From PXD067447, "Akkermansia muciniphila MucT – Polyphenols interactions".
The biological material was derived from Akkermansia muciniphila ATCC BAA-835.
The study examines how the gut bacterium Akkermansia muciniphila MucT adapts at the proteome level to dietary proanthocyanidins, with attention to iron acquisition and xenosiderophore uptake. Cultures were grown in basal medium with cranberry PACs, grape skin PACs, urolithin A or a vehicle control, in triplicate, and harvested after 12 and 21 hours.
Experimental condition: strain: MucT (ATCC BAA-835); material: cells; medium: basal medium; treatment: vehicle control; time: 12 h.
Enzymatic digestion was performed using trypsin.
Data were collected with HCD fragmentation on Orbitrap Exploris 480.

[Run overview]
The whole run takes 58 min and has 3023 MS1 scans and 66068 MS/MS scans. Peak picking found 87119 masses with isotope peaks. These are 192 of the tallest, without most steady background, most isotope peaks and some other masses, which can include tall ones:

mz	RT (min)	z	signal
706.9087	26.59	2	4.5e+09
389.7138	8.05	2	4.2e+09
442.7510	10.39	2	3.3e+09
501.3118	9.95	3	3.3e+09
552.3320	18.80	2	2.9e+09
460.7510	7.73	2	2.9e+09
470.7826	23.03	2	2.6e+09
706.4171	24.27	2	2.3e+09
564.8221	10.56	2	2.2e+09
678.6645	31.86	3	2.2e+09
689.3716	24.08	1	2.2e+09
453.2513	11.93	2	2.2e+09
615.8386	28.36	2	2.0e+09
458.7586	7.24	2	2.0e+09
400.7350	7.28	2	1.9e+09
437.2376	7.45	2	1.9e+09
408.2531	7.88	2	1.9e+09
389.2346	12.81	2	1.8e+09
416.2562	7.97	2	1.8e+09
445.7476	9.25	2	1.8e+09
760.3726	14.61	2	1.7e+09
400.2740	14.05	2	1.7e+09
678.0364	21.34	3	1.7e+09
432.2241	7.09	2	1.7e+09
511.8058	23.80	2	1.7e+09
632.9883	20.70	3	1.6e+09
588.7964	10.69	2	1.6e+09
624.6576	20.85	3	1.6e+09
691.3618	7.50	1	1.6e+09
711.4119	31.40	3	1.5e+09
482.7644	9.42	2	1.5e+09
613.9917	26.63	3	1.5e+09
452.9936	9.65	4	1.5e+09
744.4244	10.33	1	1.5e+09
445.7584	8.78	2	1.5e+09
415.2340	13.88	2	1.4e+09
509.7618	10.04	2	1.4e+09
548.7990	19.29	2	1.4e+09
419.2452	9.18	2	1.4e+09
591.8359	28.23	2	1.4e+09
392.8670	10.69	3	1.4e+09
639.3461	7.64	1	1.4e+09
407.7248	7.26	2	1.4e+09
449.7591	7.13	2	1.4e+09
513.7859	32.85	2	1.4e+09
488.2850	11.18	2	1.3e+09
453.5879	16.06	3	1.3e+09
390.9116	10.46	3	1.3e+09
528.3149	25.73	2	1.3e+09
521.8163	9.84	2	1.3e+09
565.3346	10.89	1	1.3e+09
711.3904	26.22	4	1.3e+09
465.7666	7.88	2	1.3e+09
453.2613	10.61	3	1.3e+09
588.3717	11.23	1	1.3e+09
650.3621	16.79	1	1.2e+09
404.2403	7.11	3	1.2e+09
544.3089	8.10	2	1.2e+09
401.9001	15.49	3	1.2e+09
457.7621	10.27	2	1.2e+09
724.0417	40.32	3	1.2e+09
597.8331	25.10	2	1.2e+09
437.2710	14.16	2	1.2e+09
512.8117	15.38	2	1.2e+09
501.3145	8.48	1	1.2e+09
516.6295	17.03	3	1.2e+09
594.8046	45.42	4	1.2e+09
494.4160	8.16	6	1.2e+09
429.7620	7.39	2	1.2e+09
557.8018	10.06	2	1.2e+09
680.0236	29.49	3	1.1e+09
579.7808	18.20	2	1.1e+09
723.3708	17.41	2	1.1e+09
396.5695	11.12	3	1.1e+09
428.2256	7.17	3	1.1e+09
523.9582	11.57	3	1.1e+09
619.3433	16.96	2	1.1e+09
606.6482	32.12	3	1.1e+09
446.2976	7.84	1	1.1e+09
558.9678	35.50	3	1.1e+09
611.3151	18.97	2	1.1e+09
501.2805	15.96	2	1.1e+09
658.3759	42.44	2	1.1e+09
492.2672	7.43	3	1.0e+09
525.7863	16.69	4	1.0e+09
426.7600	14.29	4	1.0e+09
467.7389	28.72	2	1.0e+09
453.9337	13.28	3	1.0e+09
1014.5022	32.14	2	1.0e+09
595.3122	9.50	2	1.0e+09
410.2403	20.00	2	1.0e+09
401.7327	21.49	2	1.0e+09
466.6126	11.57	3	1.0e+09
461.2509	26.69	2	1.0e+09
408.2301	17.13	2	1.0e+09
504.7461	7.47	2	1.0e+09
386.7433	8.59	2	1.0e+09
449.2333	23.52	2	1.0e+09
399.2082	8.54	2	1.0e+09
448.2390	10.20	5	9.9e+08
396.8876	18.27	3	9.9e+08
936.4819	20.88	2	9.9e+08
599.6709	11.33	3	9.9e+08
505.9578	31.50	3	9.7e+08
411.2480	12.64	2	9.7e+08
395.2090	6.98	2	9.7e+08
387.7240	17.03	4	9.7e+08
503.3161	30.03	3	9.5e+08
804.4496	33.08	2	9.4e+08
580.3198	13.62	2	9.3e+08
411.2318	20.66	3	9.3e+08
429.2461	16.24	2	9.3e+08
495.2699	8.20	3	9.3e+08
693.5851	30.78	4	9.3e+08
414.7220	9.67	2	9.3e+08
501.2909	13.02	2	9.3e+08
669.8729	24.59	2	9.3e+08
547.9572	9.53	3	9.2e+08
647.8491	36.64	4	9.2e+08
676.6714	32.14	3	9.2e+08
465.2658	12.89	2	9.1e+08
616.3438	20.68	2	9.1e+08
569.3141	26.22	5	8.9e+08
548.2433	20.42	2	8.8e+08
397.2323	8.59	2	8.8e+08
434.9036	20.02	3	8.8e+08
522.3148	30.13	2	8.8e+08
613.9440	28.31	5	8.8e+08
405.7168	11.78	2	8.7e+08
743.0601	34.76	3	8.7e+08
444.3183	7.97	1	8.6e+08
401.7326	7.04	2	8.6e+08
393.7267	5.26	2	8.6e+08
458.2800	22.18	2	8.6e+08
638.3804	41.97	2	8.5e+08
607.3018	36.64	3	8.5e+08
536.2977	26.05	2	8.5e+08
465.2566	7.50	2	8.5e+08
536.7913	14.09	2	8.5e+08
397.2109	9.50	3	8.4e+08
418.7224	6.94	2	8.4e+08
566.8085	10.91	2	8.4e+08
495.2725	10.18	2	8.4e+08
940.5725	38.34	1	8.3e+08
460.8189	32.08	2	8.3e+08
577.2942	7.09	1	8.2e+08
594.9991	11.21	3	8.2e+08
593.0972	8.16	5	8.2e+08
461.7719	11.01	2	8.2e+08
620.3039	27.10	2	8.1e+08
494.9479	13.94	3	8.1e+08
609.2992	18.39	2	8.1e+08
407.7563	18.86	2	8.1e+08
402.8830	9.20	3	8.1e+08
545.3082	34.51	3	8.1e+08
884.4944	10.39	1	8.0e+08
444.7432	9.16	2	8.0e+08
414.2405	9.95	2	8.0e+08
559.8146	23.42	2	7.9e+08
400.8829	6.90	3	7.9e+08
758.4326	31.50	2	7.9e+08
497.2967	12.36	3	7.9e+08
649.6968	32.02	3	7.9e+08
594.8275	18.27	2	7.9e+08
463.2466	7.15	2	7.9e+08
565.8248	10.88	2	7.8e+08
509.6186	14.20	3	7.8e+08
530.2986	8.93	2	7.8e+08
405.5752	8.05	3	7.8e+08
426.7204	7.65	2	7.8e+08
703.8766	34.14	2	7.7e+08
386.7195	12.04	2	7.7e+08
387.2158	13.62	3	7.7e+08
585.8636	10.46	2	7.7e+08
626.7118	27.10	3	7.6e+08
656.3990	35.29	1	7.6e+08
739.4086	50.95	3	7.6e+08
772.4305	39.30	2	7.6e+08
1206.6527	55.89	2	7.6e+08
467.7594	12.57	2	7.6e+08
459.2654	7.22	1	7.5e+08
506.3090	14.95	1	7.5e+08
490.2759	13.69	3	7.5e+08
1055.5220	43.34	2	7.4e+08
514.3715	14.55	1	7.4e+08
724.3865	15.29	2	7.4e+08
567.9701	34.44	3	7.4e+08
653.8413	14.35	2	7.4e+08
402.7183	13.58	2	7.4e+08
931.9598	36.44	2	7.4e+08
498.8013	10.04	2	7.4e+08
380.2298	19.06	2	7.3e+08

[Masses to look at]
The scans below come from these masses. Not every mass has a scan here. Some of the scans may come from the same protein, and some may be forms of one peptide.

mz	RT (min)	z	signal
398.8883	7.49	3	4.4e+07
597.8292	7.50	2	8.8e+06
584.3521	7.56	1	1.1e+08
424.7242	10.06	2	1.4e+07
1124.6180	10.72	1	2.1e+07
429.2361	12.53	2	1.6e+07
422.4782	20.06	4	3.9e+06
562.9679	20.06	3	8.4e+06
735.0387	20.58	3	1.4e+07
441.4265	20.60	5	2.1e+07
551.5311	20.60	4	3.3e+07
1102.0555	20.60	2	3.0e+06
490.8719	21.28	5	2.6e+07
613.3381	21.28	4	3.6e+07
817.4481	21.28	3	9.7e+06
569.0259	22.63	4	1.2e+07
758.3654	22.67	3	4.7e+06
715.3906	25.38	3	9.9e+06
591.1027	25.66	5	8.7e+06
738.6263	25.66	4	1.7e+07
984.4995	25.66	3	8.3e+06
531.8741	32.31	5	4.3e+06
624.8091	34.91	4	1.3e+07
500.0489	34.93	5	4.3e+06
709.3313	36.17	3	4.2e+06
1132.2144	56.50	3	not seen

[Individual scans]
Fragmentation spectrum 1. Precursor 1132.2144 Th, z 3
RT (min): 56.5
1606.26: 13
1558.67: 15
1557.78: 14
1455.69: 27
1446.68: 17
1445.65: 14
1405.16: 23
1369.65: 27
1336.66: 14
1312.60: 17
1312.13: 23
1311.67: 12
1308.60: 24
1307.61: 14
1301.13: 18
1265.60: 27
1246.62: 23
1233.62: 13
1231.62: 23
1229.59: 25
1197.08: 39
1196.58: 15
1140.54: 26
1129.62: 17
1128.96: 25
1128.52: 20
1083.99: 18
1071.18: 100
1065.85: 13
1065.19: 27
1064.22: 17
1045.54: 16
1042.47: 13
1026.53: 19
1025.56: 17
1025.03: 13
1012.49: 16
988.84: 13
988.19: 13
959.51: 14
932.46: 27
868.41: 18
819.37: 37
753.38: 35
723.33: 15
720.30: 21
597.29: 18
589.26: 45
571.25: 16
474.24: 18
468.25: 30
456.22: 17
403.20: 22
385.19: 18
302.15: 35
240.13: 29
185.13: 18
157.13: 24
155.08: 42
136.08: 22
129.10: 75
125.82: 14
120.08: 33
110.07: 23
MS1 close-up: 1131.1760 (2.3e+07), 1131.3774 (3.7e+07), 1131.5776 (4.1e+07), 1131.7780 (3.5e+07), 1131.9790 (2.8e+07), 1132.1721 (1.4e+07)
Putative peptide: IAPGFTADMVLLDDDFNTCKVFIDGVEKYSA, probability 60%
Peaks accounted for:
* 120.08 = imm F
* 136.08 = imm Y
* 157.13 = a2
* 185.13 = b2
* 468.25 = y4
* 597.29 = y5
* 753.38 = y7
* 868.41 = y8
* 1196.58 = y21(2+)
* 1197.08 = y21(2+)+i
* 1446.68 = y26-17(2+)
* 1455.69 = b27-17(2+)

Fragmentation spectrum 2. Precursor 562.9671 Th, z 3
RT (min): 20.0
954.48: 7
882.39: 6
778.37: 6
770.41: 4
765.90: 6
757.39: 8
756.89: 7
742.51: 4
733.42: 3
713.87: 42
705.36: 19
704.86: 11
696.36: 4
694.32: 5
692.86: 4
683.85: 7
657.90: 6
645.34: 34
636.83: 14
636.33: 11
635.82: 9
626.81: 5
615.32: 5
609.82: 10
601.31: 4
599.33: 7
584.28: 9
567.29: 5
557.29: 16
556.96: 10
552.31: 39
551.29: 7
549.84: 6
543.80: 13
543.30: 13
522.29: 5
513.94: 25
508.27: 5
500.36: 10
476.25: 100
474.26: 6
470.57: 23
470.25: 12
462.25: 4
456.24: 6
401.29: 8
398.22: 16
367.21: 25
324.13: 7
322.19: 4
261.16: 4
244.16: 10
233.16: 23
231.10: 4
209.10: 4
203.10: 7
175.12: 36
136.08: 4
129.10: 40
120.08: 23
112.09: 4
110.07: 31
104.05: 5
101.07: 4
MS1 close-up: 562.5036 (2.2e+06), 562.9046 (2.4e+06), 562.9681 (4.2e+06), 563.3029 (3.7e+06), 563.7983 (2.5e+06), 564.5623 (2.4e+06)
Putative peptide: FLHADVRDASLMRR, probability 99%
Peaks accounted for:
* 104.05 = imm M
* 110.07 = imm H
* 112.09 = imm R-17
* 120.08 = imm F
* 175.12 = y1
* 209.10 = int(HA)
* 233.16 = a2
* 261.16 = b2
* 322.19 = int(LHA)
* 324.13 = int(HAD)
* 367.21 = y6(2+)
* 398.22 = b3
* 476.25 = y12(3+)
* 513.94 = y13(3+)
* 543.30 = y9-18(2+)
* 543.80 = y9-17(2+)
* 552.31 = y9(2+)
* 556.96 = p-18(3+)
* 557.29 = p-17(3+)
* 584.28 = b5
* 601.31 = y10-17(2+)
* 609.82 = y10(2+)
* 636.33 = y11-18(2+)
* 636.83 = y11-17(2+)
* 645.34 = y11(2+)
* 704.86 = y12-18(2+)
* 705.36 = y12-17(2+)
* 713.87 = y12(2+)
* 733.42 = y6
* 756.89 = b13(2+)
* 757.39 = b13(2+)+i
* 770.41 = y13(2+)
* 954.48 = b8

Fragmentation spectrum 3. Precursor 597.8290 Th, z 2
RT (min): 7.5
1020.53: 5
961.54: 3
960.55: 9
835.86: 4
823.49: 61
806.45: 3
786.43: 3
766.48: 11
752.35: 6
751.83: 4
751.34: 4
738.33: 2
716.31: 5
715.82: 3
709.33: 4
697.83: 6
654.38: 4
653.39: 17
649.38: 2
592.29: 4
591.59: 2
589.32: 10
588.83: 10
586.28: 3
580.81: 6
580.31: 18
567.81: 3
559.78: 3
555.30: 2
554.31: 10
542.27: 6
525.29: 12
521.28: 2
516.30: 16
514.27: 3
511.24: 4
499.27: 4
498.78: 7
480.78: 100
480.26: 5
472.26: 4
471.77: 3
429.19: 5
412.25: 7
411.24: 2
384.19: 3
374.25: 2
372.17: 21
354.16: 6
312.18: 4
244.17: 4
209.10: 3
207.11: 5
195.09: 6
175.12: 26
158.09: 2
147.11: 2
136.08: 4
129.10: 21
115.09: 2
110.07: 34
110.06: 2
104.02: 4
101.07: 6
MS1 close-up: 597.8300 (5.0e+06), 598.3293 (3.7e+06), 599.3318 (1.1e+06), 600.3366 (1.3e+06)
Putative peptide: YAHGLKNVHR, probability 99%
Peaks accounted for:
* 110.07 = imm H
* 136.08 = imm Y
* 158.09 = y1-17
* 175.12 = y1
* 195.09 = int(HG)
* 207.11 = a2
* 209.10 = int(AH)
* 312.18 = y2
* 354.16 = b3-18
* 372.17 = b3
* 411.24 = y3
* 412.25 = y7(2+)
* 429.19 = b4
* 472.26 = y8-17(2+)
* 480.78 = y8(2+)
* 514.27 = a5
* 516.30 = y9(2+)
* 525.29 = y4
* 542.27 = b5
* 588.83 = p-18(2+)
* 589.32 = p-17(2+)
* 653.39 = y5
* 823.49 = y7
* 960.55 = y8
* 1020.53 = b9

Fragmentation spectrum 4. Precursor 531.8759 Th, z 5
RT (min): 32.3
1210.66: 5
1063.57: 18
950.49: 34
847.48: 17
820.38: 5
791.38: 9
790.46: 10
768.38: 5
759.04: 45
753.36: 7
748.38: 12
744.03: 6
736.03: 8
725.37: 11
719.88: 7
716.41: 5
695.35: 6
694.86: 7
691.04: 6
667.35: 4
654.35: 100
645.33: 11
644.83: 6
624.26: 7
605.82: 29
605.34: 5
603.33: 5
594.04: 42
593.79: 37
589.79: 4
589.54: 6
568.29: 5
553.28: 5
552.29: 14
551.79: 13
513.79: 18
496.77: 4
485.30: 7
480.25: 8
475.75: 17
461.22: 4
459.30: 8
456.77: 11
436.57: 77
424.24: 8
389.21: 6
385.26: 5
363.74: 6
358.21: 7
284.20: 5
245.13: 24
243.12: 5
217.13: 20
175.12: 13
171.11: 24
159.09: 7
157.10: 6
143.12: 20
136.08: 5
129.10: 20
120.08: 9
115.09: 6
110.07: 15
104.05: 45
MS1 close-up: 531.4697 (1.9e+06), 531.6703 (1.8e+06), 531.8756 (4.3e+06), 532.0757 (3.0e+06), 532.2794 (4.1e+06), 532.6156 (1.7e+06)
Putative peptide: unassigned

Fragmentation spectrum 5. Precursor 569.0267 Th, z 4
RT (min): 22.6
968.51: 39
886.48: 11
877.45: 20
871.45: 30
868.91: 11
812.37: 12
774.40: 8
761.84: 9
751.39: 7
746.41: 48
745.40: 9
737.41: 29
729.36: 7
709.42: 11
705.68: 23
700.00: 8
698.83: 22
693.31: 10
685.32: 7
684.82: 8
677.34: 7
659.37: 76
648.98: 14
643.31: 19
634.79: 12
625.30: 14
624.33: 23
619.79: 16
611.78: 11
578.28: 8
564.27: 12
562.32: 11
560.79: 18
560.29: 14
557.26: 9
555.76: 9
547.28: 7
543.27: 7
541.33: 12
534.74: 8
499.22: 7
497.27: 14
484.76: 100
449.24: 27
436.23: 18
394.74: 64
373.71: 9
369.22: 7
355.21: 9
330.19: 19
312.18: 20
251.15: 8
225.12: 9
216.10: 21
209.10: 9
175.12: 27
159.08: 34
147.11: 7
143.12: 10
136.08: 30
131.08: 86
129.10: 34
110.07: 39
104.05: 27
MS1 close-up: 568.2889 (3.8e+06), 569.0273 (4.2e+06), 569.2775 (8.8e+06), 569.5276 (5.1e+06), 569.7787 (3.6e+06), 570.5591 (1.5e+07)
Putative peptide: SAGLAHLTHYCNQMSPLHHR, probability 99%
Peaks accounted for:
* 104.05 = imm M
* 110.07 = imm H
* 131.08 = a2
* 136.08 = imm Y
* 159.08 = b2
* 175.12 = y1
* 209.10 = int(AH)
* 216.10 = b3
* 225.12 = y3(2+)
* 251.15 = int(HL)
* 312.18 = y2
* 330.19 = y5(2+)
* 373.71 = y6(2+)
* 449.24 = y3
* 562.32 = y4
* 611.78 = y10(2+)
* 625.30 = y15(3+)
* 634.79 = b12(2+)
* 648.98 = y16(3+)
* 659.37 = y5
* 693.31 = y11(2+)
* 698.83 = b13(2+)
* 705.68 = y18(3+)
* 729.36 = y19(3+)
* 746.41 = y6
* 761.84 = y12(2+)
* 812.37 = y13(2+)
* 868.91 = y14(2+)
* 877.45 = y7
Further peaks fit a co-eluting peptide: MNKLHIPPLDEQAAK, 3+, precursor 568.98. Ions: y1 147.11, b5 624.33, b6 737.41, y7 774.40, y8 871.45, y9 968.51

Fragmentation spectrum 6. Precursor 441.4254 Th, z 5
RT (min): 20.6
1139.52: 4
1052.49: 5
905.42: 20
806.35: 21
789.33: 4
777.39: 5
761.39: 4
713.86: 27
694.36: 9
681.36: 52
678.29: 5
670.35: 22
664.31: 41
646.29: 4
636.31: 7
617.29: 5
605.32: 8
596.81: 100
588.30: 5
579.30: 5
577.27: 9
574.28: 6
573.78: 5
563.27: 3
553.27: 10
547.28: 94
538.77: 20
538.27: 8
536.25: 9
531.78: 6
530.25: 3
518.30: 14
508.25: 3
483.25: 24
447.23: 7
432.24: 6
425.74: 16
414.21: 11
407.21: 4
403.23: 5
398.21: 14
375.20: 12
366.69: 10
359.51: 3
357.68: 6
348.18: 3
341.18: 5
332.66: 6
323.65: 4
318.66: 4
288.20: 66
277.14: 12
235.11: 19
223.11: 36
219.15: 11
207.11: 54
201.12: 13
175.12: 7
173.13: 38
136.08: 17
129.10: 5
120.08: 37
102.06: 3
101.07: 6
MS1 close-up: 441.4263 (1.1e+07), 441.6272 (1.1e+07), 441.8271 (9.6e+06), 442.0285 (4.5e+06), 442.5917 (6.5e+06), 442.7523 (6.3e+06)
Putative peptide: SYREQISFVQDRPGHDLR, probability 99%
Peaks accounted for:
* 101.07 = imm Q
* 102.06 = imm E
* 120.08 = imm F
* 136.08 = imm Y
* 173.13 = int(IS-28)
* 175.12 = y1
* 201.12 = int(IS)
* 207.11 = int(SF-28)
* 223.11 = a2
* 235.11 = int(SF)
* 288.20 = y2
* 323.65 = b5-18(2+)
* 332.66 = b5(2+)
* 375.20 = int(FVQ)
* 398.21 = y10(3+)
* 403.23 = y3
* 407.21 = b3
* 414.21 = int(REQ)
* 425.74 = y7(2+)
* 447.23 = y11(3+)
* 483.25 = y8(2+)
* 508.25 = a4
* 536.25 = b4
* 538.27 = y9-18(2+)
* 538.77 = y9-17(2+)
* 547.28 = y9(2+)
* 577.27 = int(YREQ)
* 579.30 = y5-18
* 588.30 = y10-17(2+)
* 596.81 = y10(2+)
* 636.31 = a5
* 646.29 = b5-18
* 664.31 = b5
* 670.35 = y11(2+)
* 694.36 = y6
* 713.86 = y12(2+)
* 761.39 = y13-18(2+)
* 777.39 = b6

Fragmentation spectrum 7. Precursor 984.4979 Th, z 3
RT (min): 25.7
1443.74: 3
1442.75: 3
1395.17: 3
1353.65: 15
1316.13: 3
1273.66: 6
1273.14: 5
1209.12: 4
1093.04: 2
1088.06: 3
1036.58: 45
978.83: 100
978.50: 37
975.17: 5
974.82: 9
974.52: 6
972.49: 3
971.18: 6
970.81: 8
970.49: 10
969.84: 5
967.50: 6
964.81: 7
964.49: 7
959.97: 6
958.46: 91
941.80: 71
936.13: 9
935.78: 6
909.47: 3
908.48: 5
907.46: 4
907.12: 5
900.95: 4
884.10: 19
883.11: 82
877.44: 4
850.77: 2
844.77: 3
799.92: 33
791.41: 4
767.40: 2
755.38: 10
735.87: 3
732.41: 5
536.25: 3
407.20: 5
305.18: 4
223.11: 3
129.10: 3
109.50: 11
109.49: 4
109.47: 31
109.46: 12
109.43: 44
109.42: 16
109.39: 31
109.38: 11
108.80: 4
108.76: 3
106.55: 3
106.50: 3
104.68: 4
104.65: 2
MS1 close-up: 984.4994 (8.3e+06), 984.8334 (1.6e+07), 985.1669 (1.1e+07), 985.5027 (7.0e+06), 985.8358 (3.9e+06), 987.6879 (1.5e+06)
Relative to scan 6, the neutral mass is about 748.38 Da heavier. Recurring here: scan 6's b3 and b4. Shifted by that mass, divided by the ion's charge: that scan's y2 to 1036.58 (y9 here), y6 to 1442.75 (y13 here), y7(2+) to 799.92 (y14(2+) here), y12(2+) to 1088.06 (y19(2+) here).
Putative peptide: SYREQISFVQDRPGHDLRYAIDASK, probability 90%
Peaks accounted for:
* 129.10 = y1-18
* 223.11 = a2
* 305.18 = y3
* 407.20 = b3
* 536.25 = b4
* 755.38 = b12(2+)
* 767.40 = y7
* 791.41 = y14-17(2+)
* 799.92 = y14(2+)
* 900.95 = b15(2+)
* 958.46 = b16(2+)
* 978.50 = p-18(3+)
* 978.83 = p-17(3+)
* 1036.58 = y9
* 1088.06 = y19(2+)
* 1093.04 = b18(2+)
* 1273.14 = y22(2+)
* 1353.65 = b11
* 1442.75 = y13

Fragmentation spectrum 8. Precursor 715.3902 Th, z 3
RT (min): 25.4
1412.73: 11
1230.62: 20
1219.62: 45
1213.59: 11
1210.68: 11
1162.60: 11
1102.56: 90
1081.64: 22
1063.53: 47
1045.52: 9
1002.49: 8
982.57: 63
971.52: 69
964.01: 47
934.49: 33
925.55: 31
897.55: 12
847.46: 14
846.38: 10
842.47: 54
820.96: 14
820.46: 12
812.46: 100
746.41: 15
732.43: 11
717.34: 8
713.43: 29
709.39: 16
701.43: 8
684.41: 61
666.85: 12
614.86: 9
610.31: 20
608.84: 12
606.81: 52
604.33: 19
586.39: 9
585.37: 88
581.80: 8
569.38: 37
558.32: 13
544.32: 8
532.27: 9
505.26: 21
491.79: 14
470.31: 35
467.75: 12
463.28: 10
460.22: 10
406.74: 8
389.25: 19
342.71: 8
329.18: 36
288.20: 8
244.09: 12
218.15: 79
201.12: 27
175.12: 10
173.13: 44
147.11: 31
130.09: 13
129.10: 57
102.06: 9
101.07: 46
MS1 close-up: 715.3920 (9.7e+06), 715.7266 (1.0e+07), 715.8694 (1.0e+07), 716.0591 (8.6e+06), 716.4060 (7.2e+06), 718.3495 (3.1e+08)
Putative peptide: TRALLEQLQDSGAEISIATK, probability 55%
Peaks accounted for:
* 101.07 = imm Q
* 102.06 = imm E
* 129.10 = y1-18
* 130.09 = y1-17
* 147.11 = y1
* 342.71 = b6(2+)
* 406.74 = b7(2+)
* 463.28 = b8(2+)
* 610.31 = y12(2+)
* 666.85 = y13(2+)
* 684.41 = b6
* 709.39 = p-18(3+)
* 812.46 = b7
* 897.55 = a8
* 925.55 = b8
* 1219.62 = y12
Further peaks fit a co-eluting peptide: SLQMEEQPVTLR, 2+, precursor 715.87. Ions: y1 175.12, b2 201.12, y2 288.20, b3 329.18, y3 389.25, y5 585.37, y6 713.43, y7 842.47, y8 971.52, y9 1102.56, y10 1230.62

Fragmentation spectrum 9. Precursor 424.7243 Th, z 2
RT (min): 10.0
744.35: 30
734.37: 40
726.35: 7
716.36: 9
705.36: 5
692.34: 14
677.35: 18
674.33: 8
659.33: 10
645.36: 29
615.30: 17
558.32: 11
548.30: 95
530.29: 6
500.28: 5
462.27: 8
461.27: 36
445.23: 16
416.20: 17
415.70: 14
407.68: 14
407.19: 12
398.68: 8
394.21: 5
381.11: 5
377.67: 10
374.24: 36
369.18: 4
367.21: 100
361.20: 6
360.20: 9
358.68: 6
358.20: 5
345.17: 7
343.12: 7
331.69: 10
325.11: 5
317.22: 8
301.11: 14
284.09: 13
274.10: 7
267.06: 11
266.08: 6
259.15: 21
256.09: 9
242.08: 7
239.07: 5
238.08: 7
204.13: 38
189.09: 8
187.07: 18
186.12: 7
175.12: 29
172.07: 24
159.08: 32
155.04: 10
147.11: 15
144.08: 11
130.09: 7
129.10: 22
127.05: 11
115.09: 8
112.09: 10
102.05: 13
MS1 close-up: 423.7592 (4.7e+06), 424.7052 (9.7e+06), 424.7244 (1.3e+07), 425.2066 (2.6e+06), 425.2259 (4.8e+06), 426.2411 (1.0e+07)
Putative peptide: DASLMRR, probability 95%
Peaks accounted for:
* 112.09 = imm R-17
* 159.08 = a2
* 175.12 = y1
* 187.07 = b2
* 256.09 = b3-18
* 274.10 = b3
* 331.69 = y5(2+)
* 358.20 = y6-18(2+)
* 367.21 = y6(2+)
* 369.18 = b4-18
* 445.23 = y3-17
* 462.27 = y3
* 558.32 = y4-17
* 645.36 = y5-17
* 674.33 = b6

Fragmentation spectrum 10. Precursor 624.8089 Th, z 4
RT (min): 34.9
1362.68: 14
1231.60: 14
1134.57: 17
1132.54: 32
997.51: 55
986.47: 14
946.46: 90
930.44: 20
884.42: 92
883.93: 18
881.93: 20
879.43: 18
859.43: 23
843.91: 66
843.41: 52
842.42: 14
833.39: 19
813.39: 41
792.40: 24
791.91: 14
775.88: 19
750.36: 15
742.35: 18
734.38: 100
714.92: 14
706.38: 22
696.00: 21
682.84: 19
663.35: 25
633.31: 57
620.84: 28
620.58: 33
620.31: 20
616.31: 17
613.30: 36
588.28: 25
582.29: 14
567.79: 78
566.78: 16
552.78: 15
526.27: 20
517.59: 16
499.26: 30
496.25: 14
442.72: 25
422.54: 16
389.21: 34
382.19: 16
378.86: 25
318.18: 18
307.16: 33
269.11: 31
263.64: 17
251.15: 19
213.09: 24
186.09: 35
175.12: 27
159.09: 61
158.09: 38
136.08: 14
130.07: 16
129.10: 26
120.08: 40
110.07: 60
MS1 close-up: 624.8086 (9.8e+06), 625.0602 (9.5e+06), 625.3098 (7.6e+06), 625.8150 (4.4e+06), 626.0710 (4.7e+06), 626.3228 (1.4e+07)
Putative peptide: TLREYAPDWVMHLAAESHVDR, probability 99%
Peaks accounted for:
* 110.07 = imm H
* 136.08 = imm Y
* 158.09 = y1-17
* 159.09 = imm W
* 175.12 = y1
* 213.09 = int(PD)
* 251.15 = int(HL)
* 263.64 = y4(2+)
* 269.11 = int(MH)
* 307.16 = y5(2+)
* 378.86 = y10(3+)
* 382.19 = int(MHL)
* 389.21 = y3
* 422.54 = y11(3+)
* 442.72 = y8(2+)
* 499.26 = y9(2+)
* 517.59 = y13(3+)
* 526.27 = y4
* 566.78 = b9(2+)
* 567.79 = y10(2+)
* 588.28 = y15(3+)
* 613.30 = y5
* 616.31 = b10(2+)
* 620.31 = p-18(4+)
* 633.31 = y11(2+)
* 663.35 = b5
* 682.84 = y12(2+)
* 706.38 = a6
* 734.38 = b6
* 742.35 = y6
* 750.36 = b12(2+)
* 775.88 = y13(2+)
* 813.39 = y7
* 833.39 = y14(2+)
* 842.42 = b14(2+)
* 881.93 = y15(2+)
* 884.42 = y8
* 946.46 = b8
* 997.51 = y9
* 1132.54 = b9
* 1134.57 = y10
* 1231.60 = b10

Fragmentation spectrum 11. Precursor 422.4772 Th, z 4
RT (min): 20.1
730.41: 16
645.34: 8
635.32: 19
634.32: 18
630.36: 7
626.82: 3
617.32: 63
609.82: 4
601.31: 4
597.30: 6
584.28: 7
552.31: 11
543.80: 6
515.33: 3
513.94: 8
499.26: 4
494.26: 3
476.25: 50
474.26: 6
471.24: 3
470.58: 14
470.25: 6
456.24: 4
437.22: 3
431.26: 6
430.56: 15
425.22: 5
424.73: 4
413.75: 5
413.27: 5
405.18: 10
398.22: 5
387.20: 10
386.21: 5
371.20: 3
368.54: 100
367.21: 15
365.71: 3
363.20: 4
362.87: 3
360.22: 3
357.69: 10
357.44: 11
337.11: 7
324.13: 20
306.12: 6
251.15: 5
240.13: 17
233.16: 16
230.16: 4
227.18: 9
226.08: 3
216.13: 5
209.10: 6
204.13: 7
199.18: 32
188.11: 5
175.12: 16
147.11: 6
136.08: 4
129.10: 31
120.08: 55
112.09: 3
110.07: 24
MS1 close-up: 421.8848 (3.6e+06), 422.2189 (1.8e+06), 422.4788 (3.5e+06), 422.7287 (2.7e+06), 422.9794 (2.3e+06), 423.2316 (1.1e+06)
Same neutral mass as scan 2, in a different charge state and at about the same time. The peaks in common include scan 2's b5, y1, y6(2+), y9(2+), y10(2+), y11(2+), y12(3+) and y13(3+).
Putative peptide: FLHADVRDASLMRR, probability 99%
Peaks accounted for:
* 110.07 = imm H
* 112.09 = imm R-17
* 120.08 = imm F
* 175.12 = y1
* 209.10 = int(HA)
* 233.16 = a2
* 251.15 = int(LH)
* 324.13 = int(HAD)
* 357.44 = y12(4+)
* 357.69 = y12(4+)+i
* 367.21 = y6(2+)
* 368.54 = y9(3+)
* 371.20 = int(DVR)
* 398.22 = b3
* 424.73 = y7(2+)
* 430.56 = y11(3+)
* 476.25 = y12(3+)
* 494.26 = y8-17(2+)
* 513.94 = y13(3+)
* 543.80 = y9-17(2+)
* 552.31 = y9(2+)
* 584.28 = b5
* 601.31 = y10-17(2+)
* 609.82 = y10(2+)
* 645.34 = y11(2+)

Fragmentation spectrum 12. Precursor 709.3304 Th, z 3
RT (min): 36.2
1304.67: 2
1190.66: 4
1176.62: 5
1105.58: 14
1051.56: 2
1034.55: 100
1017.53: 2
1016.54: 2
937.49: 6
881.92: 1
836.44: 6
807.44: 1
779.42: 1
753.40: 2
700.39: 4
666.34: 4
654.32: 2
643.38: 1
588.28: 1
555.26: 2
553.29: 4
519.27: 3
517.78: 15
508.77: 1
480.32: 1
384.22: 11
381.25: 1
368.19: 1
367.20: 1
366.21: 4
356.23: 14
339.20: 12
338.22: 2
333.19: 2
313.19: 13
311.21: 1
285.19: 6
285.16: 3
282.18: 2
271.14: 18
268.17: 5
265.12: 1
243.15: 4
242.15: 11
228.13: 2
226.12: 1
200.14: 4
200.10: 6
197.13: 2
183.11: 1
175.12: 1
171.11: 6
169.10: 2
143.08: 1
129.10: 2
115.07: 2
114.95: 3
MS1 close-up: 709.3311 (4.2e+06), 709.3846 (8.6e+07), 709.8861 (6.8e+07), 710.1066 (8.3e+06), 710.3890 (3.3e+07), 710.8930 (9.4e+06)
Relative to scan 10, the neutral mass is about 370.24 Da lighter. Recurring here: scan 10's y1, y15(2+) and y15(3+).
Putative peptide: EYAPDWVMHLAAESHVDR, probability 60%
Peaks accounted for:
* 175.12 = y1
* 265.12 = a2
* 588.28 = y15(3+)
* 881.92 = y15(2+)
Further peaks fit a co-eluting peptide: LGAAAPTGLFWGTR, 2+, precursor 709.38. Ions: b2 171.11, b3 242.15, b4 313.19, y3 333.19, b5 384.22, y4 519.27, y5 666.34, y6 779.42, y7 836.44, y8 937.49, y9 1034.55, y10 1105.58, y11 1176.62, y13 1304.67

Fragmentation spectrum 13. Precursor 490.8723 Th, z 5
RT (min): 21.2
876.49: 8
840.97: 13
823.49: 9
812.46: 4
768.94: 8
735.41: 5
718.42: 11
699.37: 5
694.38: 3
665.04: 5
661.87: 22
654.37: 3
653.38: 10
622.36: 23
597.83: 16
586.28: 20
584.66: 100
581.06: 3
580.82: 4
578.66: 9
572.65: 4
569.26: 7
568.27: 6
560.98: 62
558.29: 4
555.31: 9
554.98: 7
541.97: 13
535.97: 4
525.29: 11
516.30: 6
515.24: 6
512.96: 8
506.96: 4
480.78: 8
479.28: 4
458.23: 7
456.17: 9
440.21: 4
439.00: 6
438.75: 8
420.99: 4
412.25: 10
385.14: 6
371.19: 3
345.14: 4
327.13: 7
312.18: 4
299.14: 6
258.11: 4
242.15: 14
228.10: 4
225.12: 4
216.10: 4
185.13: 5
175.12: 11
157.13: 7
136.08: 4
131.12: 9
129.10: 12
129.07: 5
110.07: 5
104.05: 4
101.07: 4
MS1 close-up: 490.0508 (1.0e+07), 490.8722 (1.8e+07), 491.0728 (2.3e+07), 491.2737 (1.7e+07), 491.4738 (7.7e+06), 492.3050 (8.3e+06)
Relative to scan 3, the neutral mass is about 1255.68 Da heavier. The peaks in common include scan 3's y1, y2, y4, y5, y7, y7(2+), y8(2+) and y9(2+).
Putative peptide: LQESGALAGSTLKYAHGLKNVHR, probability 99%
Peaks accounted for:
* 101.07 = imm Q
* 110.07 = imm H
* 129.07 = int(GA)
* 136.08 = imm Y
* 157.13 = int(AL-28)
* 175.12 = y1
* 185.13 = int(AL)
* 216.10 = int(SGA)
* 225.12 = b2-17
* 242.15 = b2
* 258.11 = int(QE)
* 312.18 = y2
* 327.13 = int(QES-18)
* 345.14 = int(QES)
* 371.19 = b3
* 412.25 = y7(2+)
* 440.21 = b4-18
* 479.28 = y12(3+)
* 480.78 = y8(2+)
* 512.96 = y13(3+)
* 515.24 = b5
* 516.30 = y9(2+)
* 525.29 = y4
* 541.97 = y14(3+)
* 558.29 = a6
* 560.98 = y15(3+)
* 568.27 = b6-18
* 569.26 = b6-17
* 584.66 = y16(3+)
* 586.28 = b6
* 597.83 = y10(2+)
* 622.36 = y17(3+)
* 653.38 = y5
* 661.87 = y11(2+)
* 665.04 = y19(3+)
* 699.37 = b7
* 718.42 = y12(2+)
* 768.94 = y13(2+)
* 812.46 = y14(2+)
* 823.49 = y7
* 840.97 = y15(2+)
* 876.49 = y16(2+)

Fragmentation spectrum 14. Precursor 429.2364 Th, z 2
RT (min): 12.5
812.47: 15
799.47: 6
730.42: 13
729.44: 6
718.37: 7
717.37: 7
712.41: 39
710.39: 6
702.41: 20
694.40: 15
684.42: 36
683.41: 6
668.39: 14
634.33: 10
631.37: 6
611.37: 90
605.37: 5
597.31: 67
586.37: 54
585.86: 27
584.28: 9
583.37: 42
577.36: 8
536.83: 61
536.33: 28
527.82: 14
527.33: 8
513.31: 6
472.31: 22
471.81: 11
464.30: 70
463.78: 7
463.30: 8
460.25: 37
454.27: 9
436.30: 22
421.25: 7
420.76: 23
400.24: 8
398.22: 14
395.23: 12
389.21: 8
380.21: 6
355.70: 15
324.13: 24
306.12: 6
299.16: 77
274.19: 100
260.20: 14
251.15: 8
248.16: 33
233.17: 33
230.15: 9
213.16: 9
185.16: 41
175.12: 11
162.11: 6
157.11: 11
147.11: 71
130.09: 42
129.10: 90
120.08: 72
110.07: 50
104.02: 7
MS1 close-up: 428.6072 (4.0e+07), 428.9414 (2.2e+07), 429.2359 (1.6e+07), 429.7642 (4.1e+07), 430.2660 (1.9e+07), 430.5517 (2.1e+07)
Compared with scan 2, the neutral mass is about 829.42 Da lighter. The peaks in common include scan 2's b3, b5 and y1. Moved by the same mass, divided by the ion's charge: that scan's y12(2+) to 299.16 (y5(2+) here), y13(2+) to 355.70 (y6(2+) here).
Putative peptide: FLHADVR, probability 99%
Peaks accounted for:
* 110.07 = imm H
* 120.08 = imm F
* 157.11 = y1-18
* 175.12 = y1
* 233.17 = a2
* 274.19 = y2
* 299.16 = y5(2+)
* 324.13 = int(HAD)
* 355.70 = y6(2+)
* 380.21 = b3-18
* 389.21 = y3
* 398.22 = b3
* 460.25 = y4
* 584.28 = b5
* 597.31 = y5
* 710.39 = y6
Further peaks fit a co-eluting peptide: RPPIFTK, 2+, precursor 429.76. Ions: y1 147.11, y2 248.16, y3 395.23, b4 464.30, y5 605.37, b5 611.37, y6 702.41, b6 712.41

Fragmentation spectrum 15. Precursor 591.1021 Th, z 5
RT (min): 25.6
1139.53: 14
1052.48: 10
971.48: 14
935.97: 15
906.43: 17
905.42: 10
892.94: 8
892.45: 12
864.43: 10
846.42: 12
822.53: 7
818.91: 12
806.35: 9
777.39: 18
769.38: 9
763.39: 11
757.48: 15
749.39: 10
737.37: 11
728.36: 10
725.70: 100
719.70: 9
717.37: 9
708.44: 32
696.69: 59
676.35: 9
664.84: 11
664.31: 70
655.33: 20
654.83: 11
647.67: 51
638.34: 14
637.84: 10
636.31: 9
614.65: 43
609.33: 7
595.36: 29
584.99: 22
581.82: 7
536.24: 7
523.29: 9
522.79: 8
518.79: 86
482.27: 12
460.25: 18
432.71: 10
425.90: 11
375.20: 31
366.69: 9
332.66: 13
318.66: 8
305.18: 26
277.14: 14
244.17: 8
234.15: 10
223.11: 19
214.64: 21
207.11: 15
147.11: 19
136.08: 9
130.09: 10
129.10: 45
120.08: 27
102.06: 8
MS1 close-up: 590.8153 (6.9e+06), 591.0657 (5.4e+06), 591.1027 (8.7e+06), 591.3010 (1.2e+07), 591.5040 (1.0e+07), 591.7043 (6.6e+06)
Compared with scan 6, the neutral mass is about 748.38 Da heavier. Recurring here: that scan's b4, b5, b5(2+) and b6. Shifted by that mass, divided by the ion's charge: scan 6's y10(3+) to 647.67 (y17(3+) here), y11(3+) to 696.69 (y18(3+) here).
Putative peptide: SYREQISFVQDRPGHDLRYAIDASK, probability 90%
Peaks accounted for:
* 102.06 = imm E
* 120.08 = imm F
* 129.10 = y1-18
* 130.09 = y1-17
* 136.08 = imm Y
* 147.11 = y1
* 223.11 = a2
* 234.15 = y2
* 305.18 = y3
* 332.66 = b5(2+)
* 375.20 = int(FVQ)
* 432.71 = b7(2+)
* 518.79 = y9(2+)
* 536.24 = b4
* 614.65 = y16(3+)
* 636.31 = a5
* 647.67 = y17(3+)
* 664.31 = b5
* 676.35 = int(PGHDLR)
* 696.69 = y18(3+)
* 725.70 = y19(3+)
* 749.39 = a6
* 777.39 = b6
* 846.42 = b7-18
* 864.43 = b7

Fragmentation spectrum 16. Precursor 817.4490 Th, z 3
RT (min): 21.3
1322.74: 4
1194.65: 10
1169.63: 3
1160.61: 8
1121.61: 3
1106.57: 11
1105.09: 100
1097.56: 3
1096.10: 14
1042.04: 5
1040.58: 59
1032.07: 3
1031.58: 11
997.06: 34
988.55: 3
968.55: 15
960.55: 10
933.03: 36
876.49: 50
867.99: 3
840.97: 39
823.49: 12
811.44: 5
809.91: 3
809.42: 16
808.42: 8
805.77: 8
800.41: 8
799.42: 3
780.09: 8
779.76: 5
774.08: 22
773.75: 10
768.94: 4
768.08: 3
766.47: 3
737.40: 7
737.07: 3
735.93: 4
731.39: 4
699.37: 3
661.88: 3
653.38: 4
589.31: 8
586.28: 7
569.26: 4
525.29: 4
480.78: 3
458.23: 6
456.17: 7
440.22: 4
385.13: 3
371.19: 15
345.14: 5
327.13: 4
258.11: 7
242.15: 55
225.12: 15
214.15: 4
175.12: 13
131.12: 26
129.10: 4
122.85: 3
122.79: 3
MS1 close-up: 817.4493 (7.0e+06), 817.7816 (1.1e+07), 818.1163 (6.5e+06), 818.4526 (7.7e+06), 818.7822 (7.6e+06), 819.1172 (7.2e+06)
Same neutral mass as scan 13, at another charge and at about the same time. Recurring here: that scan's y4, y5, y7, y8(2+), y11(2+), y13(2+), y15(2+) and y16(2+).
Putative peptide: LQESGALAGSTLKYAHGLKNVHR, probability 99%
Peaks accounted for:
* 175.12 = y1
* 214.15 = a2
* 225.12 = b2-17
* 242.15 = b2
* 258.11 = int(QE)
* 327.13 = int(QES-18)
* 345.14 = int(QES)
* 371.19 = b3
* 440.22 = b4-18
* 458.23 = b4
* 480.78 = y8(2+)
* 525.29 = y4
* 569.26 = b6-17
* 586.28 = b6
* 653.38 = y5
* 661.88 = y11(2+)
* 699.37 = b7
* 737.07 = y21(3+)
* 737.40 = y21(3+)+i
* 766.47 = y6
* 768.94 = y13(2+)
* 779.76 = y22(3+)
* 780.09 = y22(3+)+i
* 809.42 = b9-18
* 811.44 = p-18(3+)
* 823.49 = y7
* 840.97 = y15(2+)
* 876.49 = y16(2+)
* 933.03 = y17(2+)
* 960.55 = y8
* 968.55 = y18(2+)
* 997.06 = y19(2+)
* 1031.58 = y9
* 1032.07 = y20-17(2+)
* 1040.58 = y20(2+)
* 1096.10 = y21-18(2+)
* 1105.09 = y21(2+)
* 1160.61 = y22-17(2+)
* 1194.65 = y10
* 1322.74 = y11

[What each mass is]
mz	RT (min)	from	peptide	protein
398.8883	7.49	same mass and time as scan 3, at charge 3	YAHGLKNVHR	N-acetylglucosamine-6-phosphate deacetylase (B2UQP5)
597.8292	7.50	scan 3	YAHGLKNVHR	N-acetylglucosamine-6-phosphate deacetylase (B2UQP5)
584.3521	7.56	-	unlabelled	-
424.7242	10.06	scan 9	DASLMRR	dTDP-glucose 4,6-dehydratase (B2UMA4)
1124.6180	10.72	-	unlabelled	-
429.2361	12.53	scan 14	FLHADVR	dTDP-glucose 4,6-dehydratase (B2UMA4)
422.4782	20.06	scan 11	FLHADVRDASLMRR	dTDP-glucose 4,6-dehydratase (B2UMA4)
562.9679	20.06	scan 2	FLHADVRDASLMRR	dTDP-glucose 4,6-dehydratase (B2UMA4)
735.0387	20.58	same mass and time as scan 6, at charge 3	SYREQISFVQDRPGHDLR	dTDP-glucose 4,6-dehydratase (B2UMA4)
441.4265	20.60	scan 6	SYREQISFVQDRPGHDLR	dTDP-glucose 4,6-dehydratase (B2UMA4)
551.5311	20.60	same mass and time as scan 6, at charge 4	SYREQISFVQDRPGHDLR	dTDP-glucose 4,6-dehydratase (B2UMA4)
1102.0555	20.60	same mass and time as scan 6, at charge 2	SYREQISFVQDRPGHDLR	dTDP-glucose 4,6-dehydratase (B2UMA4)
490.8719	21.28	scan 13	LQESGALAGSTLKYAHGLKNVHR	N-acetylglucosamine-6-phosphate deacetylase (B2UQP5)
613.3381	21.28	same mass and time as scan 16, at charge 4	LQESGALAGSTLKYAHGLKNVHR	N-acetylglucosamine-6-phosphate deacetylase (B2UQP5)
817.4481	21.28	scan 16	LQESGALAGSTLKYAHGLKNVHR	N-acetylglucosamine-6-phosphate deacetylase (B2UQP5)
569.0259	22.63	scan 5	SAGLAHLTHYCNQMSPLHHR	N-acetylglucosamine-6-phosphate deacetylase (B2UQP5)
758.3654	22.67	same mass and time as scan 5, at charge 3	SAGLAHLTHYCNQMSPLHHR	N-acetylglucosamine-6-phosphate deacetylase (B2UQP5)
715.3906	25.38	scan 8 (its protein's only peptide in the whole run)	TRALLEQLQDSGAEISIATK (uncertain)	Radical SAM mobile pair protein B (A0AAX0WM69), if the peptide is right (rests on one peptide)
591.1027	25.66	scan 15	SYREQISFVQDRPGHDLRYAIDASK	dTDP-glucose 4,6-dehydratase (B2UMA4)
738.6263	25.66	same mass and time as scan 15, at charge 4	SYREQISFVQDRPGHDLRYAIDASK	dTDP-glucose 4,6-dehydratase (B2UMA4)
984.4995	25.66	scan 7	SYREQISFVQDRPGHDLRYAIDASK	dTDP-glucose 4,6-dehydratase (B2UMA4)
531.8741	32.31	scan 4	unlabelled	-
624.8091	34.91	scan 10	TLREYAPDWVMHLAAESHVDR	dTDP-glucose 4,6-dehydratase (B2UMA4)
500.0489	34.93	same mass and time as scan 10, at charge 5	TLREYAPDWVMHLAAESHVDR	dTDP-glucose 4,6-dehydratase (B2UMA4)
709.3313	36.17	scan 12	EYAPDWVMHLAAESHVDR (uncertain)	dTDP-glucose 4,6-dehydratase (B2UMA4), if the peptide is right
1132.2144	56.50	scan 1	IAPGFTADMVLLDDDFNTCKVFIDGVEKYSA (uncertain)	N-acetylglucosamine-6-phosphate deacetylase (B2UQP5), if the peptide is right

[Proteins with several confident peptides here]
- Scans 2, 6, 7, 9, 10, 11, 14 and 15: 6 peptides of dTDP-glucose 4,6-dehydratase (Amuc_0209, B2UMA4). These scans cover residues 53-87 and 278-302 of its 350 residues. Scan 12 may belong here too.
- Scans 3, 5, 13 and 16: 3 peptides of N-acetylglucosamine-6-phosphate deacetylase (Amuc_0948, B2UQP5). These scans cover residues 207-226 and 301-323 of its 382 residues. Scan 1 may belong here too.